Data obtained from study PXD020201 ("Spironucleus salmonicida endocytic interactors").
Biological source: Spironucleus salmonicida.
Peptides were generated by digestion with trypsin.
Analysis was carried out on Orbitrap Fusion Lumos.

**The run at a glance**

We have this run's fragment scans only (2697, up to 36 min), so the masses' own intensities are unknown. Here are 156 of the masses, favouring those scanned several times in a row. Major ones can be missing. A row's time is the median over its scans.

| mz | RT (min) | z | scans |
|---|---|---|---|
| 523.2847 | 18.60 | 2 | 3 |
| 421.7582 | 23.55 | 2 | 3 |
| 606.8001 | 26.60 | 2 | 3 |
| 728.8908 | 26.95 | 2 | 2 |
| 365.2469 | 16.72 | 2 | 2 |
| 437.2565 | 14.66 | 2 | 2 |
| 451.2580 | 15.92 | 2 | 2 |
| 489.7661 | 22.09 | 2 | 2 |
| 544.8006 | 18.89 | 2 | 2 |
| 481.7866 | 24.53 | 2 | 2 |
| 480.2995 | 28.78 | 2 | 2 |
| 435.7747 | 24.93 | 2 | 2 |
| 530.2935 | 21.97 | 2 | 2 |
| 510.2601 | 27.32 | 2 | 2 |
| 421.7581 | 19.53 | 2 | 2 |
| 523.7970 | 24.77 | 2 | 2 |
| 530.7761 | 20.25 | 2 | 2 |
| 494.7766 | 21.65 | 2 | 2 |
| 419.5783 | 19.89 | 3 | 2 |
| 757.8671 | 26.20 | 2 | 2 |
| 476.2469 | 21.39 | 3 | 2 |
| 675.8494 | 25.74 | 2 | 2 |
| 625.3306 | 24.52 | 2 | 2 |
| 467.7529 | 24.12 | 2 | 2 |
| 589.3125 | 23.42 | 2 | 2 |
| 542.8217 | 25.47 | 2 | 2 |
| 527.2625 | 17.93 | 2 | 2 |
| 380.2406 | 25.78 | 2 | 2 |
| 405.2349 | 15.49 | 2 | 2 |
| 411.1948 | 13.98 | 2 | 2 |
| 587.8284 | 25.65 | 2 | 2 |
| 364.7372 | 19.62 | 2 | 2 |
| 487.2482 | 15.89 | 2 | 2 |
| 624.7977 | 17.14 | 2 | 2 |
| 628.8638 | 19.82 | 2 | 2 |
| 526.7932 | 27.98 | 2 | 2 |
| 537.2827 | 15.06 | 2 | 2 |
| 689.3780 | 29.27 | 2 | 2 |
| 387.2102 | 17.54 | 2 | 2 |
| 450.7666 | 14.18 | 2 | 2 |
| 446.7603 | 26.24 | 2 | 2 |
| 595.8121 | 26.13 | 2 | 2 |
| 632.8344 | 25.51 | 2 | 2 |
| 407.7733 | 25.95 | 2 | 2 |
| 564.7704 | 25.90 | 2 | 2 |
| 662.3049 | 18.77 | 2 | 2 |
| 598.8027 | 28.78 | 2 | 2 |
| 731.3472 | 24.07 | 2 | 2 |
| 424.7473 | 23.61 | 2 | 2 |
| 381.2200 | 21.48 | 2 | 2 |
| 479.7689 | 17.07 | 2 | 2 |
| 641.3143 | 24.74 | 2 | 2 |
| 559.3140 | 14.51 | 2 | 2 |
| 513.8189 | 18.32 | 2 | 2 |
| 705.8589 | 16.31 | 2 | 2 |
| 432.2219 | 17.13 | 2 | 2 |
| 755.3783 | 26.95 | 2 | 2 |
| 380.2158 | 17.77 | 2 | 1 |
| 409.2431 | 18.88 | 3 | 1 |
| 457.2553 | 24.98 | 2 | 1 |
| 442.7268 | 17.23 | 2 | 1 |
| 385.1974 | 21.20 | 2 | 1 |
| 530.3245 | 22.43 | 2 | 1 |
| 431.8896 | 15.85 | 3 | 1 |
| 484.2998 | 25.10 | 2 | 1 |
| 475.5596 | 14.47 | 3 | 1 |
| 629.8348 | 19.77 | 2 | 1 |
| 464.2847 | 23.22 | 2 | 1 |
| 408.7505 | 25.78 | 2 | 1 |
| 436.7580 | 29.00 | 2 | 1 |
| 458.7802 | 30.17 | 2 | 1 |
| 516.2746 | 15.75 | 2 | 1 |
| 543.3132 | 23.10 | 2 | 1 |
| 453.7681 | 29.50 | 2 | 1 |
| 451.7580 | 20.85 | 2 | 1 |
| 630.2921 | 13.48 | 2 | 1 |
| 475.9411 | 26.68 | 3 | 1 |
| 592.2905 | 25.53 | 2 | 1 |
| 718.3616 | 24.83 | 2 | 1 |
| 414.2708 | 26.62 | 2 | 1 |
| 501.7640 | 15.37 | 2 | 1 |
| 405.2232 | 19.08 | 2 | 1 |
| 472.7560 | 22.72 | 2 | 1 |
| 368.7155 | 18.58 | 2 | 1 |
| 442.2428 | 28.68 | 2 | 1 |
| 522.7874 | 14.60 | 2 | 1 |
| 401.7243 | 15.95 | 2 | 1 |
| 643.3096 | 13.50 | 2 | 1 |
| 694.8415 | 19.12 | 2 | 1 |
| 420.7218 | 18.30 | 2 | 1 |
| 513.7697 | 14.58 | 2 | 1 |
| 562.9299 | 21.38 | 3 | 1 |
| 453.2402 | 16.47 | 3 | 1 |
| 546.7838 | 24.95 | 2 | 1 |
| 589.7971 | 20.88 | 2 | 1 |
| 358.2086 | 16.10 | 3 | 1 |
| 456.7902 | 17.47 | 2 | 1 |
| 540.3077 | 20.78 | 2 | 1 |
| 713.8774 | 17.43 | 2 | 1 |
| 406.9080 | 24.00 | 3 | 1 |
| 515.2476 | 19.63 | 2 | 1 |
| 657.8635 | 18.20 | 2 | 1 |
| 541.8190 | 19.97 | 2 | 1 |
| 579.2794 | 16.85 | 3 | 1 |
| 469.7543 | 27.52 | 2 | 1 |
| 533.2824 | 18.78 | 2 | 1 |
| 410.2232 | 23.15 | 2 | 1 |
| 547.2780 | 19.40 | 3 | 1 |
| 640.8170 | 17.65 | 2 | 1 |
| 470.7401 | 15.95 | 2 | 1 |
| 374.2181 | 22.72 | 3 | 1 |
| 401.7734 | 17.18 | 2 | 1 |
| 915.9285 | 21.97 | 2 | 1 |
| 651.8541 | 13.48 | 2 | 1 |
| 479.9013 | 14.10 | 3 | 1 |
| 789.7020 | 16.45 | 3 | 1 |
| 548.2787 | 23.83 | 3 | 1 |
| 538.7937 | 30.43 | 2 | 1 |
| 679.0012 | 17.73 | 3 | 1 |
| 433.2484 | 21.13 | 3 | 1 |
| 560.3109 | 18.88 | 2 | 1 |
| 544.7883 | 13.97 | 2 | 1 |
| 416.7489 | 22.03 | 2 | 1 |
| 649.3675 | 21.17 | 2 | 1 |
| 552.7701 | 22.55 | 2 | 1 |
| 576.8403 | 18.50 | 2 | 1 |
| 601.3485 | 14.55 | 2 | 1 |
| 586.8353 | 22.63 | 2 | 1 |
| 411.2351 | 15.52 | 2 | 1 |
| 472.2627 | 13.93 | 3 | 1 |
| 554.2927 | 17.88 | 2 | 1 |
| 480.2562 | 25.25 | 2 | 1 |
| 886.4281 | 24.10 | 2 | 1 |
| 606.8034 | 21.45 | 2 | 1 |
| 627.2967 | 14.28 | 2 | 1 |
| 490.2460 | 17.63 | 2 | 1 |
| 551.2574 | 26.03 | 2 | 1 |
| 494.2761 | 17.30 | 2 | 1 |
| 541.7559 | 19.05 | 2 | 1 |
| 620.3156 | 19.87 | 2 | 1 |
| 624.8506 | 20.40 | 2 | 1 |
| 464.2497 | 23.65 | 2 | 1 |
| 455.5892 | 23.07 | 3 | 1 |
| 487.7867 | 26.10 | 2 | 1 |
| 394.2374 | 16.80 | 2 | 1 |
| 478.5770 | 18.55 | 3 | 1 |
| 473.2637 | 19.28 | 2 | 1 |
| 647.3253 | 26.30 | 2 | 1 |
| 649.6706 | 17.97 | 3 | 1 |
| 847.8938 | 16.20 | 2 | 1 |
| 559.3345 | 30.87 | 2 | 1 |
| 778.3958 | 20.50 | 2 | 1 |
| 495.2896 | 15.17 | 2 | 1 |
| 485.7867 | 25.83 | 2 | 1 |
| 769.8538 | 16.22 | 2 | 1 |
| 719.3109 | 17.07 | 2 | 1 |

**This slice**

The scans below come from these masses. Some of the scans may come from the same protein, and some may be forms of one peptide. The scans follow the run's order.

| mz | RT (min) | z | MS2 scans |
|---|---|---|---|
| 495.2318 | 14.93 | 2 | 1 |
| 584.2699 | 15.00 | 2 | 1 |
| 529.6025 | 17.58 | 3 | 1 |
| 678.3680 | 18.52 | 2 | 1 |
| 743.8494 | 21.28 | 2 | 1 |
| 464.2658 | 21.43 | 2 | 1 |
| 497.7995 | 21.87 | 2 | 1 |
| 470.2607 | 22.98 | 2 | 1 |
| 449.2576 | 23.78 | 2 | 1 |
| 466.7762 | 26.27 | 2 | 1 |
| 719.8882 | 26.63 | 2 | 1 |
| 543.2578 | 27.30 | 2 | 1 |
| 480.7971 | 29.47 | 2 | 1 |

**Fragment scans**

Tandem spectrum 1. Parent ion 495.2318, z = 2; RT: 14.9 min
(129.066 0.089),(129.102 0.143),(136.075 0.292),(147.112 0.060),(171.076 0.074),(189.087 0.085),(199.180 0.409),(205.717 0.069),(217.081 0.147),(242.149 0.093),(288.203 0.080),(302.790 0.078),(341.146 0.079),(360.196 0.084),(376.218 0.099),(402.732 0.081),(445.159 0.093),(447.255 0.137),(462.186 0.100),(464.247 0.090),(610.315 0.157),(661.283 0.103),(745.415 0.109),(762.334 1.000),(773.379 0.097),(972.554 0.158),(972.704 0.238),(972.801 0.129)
Assignments: {"y1": 147.112, "y3": 376.218, "y4": 447.255, "y5": 610.315, "y6": 773.379, "b2": 217.081, "y1-H2O": 129.102, "a2": 189.087, "imm Y": 136.075}
First choice: TDYYATQK - almost certain, 99%

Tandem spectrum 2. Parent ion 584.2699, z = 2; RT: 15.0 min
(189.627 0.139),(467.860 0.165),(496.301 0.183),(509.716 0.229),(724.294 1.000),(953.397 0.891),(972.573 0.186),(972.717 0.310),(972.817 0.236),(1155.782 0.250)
Assignments: {"y6": 724.294, "y8": 953.397}
First choice: ITTQTDDSMR - about even, 60%; alternatively none of these - about even, 40%

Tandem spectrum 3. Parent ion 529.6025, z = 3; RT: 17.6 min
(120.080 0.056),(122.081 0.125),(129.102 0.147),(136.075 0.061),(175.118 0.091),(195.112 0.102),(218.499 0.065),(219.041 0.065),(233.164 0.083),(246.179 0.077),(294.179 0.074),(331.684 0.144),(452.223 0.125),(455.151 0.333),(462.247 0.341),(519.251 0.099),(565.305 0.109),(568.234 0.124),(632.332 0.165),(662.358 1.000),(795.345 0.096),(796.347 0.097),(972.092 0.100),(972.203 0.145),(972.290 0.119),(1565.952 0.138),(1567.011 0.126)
Assignments: {"y1": 175.118, "y3": 452.223, "y4": 565.305, "y5": 662.358, "y5 2+": 331.684, "y11 3+": 462.247, "b4": 455.151, "b5": 568.234, "imm Y": 136.075}
First choice: DSHDLKTQPLYNR - almost certain, 99%

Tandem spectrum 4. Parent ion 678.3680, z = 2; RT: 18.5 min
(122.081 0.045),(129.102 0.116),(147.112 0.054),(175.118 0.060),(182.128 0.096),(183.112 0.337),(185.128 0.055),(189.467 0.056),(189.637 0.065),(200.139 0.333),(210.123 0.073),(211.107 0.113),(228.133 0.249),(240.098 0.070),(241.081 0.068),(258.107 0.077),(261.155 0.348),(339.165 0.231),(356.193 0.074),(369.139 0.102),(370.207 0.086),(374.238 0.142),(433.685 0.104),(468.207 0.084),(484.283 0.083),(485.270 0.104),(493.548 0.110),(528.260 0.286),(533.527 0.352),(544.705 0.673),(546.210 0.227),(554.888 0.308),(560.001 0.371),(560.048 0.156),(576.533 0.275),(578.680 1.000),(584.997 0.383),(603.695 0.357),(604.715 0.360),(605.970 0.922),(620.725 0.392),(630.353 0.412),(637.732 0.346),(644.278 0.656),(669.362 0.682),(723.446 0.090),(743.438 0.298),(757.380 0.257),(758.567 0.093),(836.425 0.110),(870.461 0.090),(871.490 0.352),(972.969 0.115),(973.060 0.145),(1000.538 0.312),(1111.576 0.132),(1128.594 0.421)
Assignments: {"y1": 147.112, "y2": 261.155, "y3": 374.238, "y5": 630.353, "y6": 743.438, "y7": 871.490, "y8": 1000.538, "y9": 1128.594, "b2": 228.133, "b3": 356.193, "y1-H2O": 129.102, "y4-H2O": 484.283, "y4-NH3": 485.270, "y9-NH3": 1111.576, "b2-H2O": 210.123, "b2-NH3": 211.107, "b3-NH3": 339.165, "b4-NH3": 468.207, "b7-H2O": 836.425, "a2": 200.139, "precursor-H2O 2+": 669.362, "int(QIQ)": 370.207}
First choice: QVQEQIQQLNK - almost certain, 99%

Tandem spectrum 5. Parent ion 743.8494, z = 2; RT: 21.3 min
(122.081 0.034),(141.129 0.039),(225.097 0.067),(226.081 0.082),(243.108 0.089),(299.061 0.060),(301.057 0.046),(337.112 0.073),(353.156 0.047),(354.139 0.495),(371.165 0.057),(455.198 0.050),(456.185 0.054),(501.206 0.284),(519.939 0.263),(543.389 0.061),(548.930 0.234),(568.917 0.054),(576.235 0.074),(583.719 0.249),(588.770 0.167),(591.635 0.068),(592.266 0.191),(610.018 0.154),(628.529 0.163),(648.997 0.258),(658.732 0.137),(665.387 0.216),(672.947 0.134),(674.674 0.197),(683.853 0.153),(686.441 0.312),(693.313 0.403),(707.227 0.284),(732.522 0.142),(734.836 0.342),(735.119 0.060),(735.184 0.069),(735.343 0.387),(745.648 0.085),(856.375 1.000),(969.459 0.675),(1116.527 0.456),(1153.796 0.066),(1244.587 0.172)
Assignments: {"y5": 592.266, "y6": 693.313, "y7": 856.375, "y8": 969.459, "y9": 1116.527, "y10": 1244.587, "b2": 243.108, "b3": 371.165, "b2-H2O": 225.097, "b2-NH3": 226.081, "b3-H2O": 353.156, "b3-NH3": 354.139, "b4-NH3": 501.206, "precursor-H2O 2+": 734.836, "precursor-H2O 2+ isotope": 735.343}
First choice: QNQFLYTSENSR - almost certain, 99%

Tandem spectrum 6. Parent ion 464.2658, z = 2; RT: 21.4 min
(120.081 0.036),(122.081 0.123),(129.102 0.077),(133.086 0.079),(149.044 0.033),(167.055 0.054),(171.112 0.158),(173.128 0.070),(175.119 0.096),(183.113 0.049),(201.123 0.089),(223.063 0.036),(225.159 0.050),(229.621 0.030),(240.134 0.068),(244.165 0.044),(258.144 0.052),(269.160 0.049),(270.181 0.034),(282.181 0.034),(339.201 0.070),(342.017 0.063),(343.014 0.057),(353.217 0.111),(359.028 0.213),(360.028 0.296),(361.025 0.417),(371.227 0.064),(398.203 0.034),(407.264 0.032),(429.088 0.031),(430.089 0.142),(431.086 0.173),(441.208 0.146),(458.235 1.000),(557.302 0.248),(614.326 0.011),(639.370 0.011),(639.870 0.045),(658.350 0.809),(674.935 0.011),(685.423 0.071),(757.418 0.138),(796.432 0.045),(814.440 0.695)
Assignments: {"y1": 175.119, "y4": 458.235, "y4 2+": 229.621, "y5": 557.302, "y6": 658.350, "y7": 757.418, "y8": 814.440, "b2": 171.112, "b3": 270.181, "b4": 371.227, "y4-NH3": 441.208, "y8-H2O": 796.432, "b4-H2O": 353.217, "int(VT-CO)": 173.128, "int(VT-H2O)": 183.113, "int(VT)": 201.123, "int(GVT-H2O)": 240.134, "int(GVT)": 258.144}
First choice: IGVTVPGER - almost certain, 99%

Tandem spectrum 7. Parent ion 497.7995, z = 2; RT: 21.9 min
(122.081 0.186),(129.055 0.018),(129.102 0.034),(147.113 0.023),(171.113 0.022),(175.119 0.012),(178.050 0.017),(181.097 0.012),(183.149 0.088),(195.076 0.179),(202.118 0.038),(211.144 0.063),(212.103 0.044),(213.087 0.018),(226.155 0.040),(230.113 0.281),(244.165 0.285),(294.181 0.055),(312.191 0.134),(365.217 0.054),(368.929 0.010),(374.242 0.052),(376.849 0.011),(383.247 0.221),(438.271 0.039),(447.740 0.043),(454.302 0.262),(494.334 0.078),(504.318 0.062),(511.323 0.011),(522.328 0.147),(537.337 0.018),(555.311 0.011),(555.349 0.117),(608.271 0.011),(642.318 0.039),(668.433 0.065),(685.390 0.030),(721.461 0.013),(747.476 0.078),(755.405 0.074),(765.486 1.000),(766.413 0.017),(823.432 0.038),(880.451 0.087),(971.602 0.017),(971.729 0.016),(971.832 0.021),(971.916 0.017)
Assignments: {"y1": 147.113, "y2": 244.165, "y4": 454.302, "y5": 555.349, "y6": 668.433, "y7": 765.486, "y7 2+": 383.247, "b2": 230.113, "y1-H2O": 129.102, "y2-H2O": 226.155, "y5-H2O": 537.337, "y7-H2O": 747.476, "y7-H2O 2+": 374.242, "y8-H2O 2+": 438.271, "b2-H2O": 212.103, "b2-NH3": 213.087, "a2": 202.118, "int(PL-CO)": 183.149, "int(PL)": 211.144, "int(PLT-H2O)": 294.181, "int(PLT)": 312.191, "int(PLTPL)": 522.328}
First choice: TQPLTPLPK - almost certain, 99%

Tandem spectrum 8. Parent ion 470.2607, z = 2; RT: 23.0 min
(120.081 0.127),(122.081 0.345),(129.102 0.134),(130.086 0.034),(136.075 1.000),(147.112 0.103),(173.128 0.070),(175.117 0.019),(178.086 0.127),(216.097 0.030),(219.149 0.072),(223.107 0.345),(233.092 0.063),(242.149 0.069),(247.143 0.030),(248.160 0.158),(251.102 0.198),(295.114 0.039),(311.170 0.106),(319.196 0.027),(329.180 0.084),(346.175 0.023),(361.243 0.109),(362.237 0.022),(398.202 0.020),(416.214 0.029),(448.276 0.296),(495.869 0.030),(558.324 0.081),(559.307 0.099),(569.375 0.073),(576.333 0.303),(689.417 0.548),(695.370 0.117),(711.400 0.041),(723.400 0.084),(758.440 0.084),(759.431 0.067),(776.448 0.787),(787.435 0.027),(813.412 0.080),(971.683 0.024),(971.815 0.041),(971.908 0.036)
Assignments: {"y1": 147.112, "y2": 248.160, "y3": 361.243, "y4": 448.276, "y5": 576.333, "y6": 689.417, "y7": 776.448, "b2": 251.102, "y1-H2O": 129.102, "y1-NH3": 130.086, "y5-H2O": 558.324, "y5-NH3": 559.307, "y7-H2O": 758.440, "b2-H2O": 233.092, "b3-H2O": 346.175, "a2": 223.107, "int(QS)": 216.097, "int(LQ)": 242.149, "int(SLQ-H2O)": 311.170, "int(SLQ)": 329.180, "int(SLQS)": 416.214, "imm Y": 136.075}
First choice: YSLQSLTK - almost certain, 99%

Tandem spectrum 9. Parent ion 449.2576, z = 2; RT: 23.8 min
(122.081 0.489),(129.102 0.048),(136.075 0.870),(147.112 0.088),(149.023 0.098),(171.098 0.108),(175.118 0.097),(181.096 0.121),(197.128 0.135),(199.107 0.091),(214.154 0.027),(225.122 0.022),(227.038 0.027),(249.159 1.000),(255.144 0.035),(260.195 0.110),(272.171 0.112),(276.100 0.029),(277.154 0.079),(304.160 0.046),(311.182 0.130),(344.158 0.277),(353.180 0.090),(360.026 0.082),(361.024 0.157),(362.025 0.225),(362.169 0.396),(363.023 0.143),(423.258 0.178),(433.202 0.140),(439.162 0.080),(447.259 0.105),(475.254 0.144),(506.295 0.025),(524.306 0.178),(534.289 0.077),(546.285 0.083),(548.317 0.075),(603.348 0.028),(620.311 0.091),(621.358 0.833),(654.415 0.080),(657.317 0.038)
Assignments: {"y1": 147.112, "y2": 260.195, "y3": 423.258, "y4": 524.306, "y5": 621.358, "y5 2+": 311.182, "b2": 277.154, "b4": 475.254, "y1-H2O": 129.102, "y4-H2O": 506.295, "y5-H2O": 603.348, "b5-H2O": 620.311, "a2": 249.159, "a4": 447.259, "int(PT-H2O)": 181.096, "int(PT)": 199.107, "int(PTY-H2O)": 344.158, "int(PTY)": 362.169, "imm Y": 136.075}
First choice: YIPTYLK - highly likely, 85%; alternatively none of these - less likely, 15%

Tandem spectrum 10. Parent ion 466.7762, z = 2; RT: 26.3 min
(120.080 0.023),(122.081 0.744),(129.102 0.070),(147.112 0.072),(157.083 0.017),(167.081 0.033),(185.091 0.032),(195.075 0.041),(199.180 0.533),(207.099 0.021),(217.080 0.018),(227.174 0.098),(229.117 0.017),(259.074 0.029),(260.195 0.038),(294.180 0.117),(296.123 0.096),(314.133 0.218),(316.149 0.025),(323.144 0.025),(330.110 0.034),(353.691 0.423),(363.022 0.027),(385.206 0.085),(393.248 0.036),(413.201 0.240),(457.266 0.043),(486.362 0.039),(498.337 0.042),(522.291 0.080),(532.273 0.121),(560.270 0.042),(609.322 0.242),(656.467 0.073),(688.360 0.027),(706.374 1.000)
Assignments: {"y1": 147.112, "y2": 294.180, "y3": 393.248, "y4": 522.291, "y5": 609.322, "y6": 706.374, "y6 2+": 353.691, "b2": 227.174, "y1-H2O": 129.102, "y6-H2O": 688.360, "a2": 199.180, "int(PS-H2O)": 167.081, "int(PS)": 185.091, "int(SE)": 217.080, "int(EV)": 229.117, "int(PSE-H2O)": 296.123, "int(PSE)": 314.133, "int(SEV)": 316.149, "int(PSEV)": 413.201, "int(PSEVF)": 560.270, "imm F": 120.080}
First choice: LIPSEVFK - almost certain, 99%

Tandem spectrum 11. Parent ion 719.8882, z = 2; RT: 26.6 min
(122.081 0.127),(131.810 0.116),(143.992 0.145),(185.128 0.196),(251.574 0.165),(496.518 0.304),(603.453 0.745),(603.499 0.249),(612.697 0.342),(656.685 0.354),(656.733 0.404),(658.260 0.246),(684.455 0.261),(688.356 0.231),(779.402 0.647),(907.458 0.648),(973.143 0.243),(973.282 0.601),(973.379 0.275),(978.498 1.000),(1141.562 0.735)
Assignments: {"y7": 779.402, "y8": 907.458, "y9": 978.498, "y10": 1141.562, "b2": 185.128}
First choice: ALLYAQYASVSPR - highly likely, 90%

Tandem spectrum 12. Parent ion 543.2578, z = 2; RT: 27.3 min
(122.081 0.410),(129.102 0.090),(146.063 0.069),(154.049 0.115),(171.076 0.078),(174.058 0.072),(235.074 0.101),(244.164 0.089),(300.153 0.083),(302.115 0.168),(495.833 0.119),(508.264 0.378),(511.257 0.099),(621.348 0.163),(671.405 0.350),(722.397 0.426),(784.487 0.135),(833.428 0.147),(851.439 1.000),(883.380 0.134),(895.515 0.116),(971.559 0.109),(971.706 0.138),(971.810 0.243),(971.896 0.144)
Assignments: {"y3": 508.264, "y4": 621.348, "y5": 722.397, "y6": 851.439, "b2": 235.074, "y6-H2O": 833.428, "b2-CH4SO": 171.076, "precursor-CH4SO 2+": 511.257}
First choice: SM[+15.9949]ETIFWR - almost certain, 99%

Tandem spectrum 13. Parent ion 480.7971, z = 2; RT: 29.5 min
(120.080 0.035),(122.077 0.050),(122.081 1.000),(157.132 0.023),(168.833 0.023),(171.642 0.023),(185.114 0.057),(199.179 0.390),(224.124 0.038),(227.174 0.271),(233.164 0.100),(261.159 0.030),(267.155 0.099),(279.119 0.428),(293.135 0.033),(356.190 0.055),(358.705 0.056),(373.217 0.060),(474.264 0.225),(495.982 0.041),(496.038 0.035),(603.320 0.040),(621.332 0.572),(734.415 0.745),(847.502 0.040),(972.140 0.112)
Assignments: {"y3": 373.217, "y4": 474.264, "y5": 621.332, "y6": 734.415, "y7": 847.502, "b2": 227.174, "y3-NH3": 356.190, "y5-H2O": 603.320, "y6-H2O 2+": 358.705, "a2": 199.179, "int(IF-CO)": 233.164, "int(IF)": 261.159, "imm F": 120.080}
First choice: LLIFTPTR - almost certain, 99%

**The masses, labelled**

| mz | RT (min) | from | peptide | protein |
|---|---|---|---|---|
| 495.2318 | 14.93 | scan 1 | TDYYATQK | Uncharacterized protein (A0A9P8S0Y4) |
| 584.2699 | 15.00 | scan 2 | ITTQTDDSMR (uncertain) | a variant or close relative of Uncharacterized protein (A0A9P8S0Y4), if the peptide is right |
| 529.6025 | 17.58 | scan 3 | DSHDLKTQPLYNR | Uncharacterized protein (A0A9P8S0Y4) |
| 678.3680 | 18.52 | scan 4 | QVQEQIQQLNK | Uncharacterized protein (V6LP08) |
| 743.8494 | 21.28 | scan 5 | QNQFLYTSENSR | Uncharacterized protein (A0A9P8S0Y4) |
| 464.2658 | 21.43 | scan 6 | IGVTVPGER | Uncharacterized protein (V6LP08) |
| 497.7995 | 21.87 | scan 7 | TQPLTPLPK | Uncharacterized protein (V6LP08) |
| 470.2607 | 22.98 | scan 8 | YSLQSLTK | Uncharacterized protein (V6LP08) |
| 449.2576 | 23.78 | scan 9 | YIPTYLK | Uncharacterized protein (V6LP08) |
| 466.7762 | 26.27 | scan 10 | LIPSEVFK | Uncharacterized protein (A0A9P8S0Y4) |
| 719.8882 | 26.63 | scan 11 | ALLYAQYASVSPR | Uncharacterized protein (A0A9P8S0Y4) |
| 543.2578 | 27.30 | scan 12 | SM[+15.9949]ETIFWR | a variant or close relative of Uncharacterized protein (A0A9P8S0Y4) |
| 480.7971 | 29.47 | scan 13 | LLIFTPTR | Uncharacterized protein (V6LP08) |

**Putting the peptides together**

- Scans 1, 3, 5, 10, 11 and 12: 6 peptides of Uncharacterized protein (SS50377_22214, A0A9P8S0Y4) or of its close relatives. Scan 2 may belong here too.
- Scans 4, 6, 7, 8, 9 and 13: 6 peptides of Uncharacterized protein (SS50377_13646, V6LP08). These scans cover residues 7-15, 50-57, 145-153, 420-430, 460-467 and 635-641 of its 1049 residues.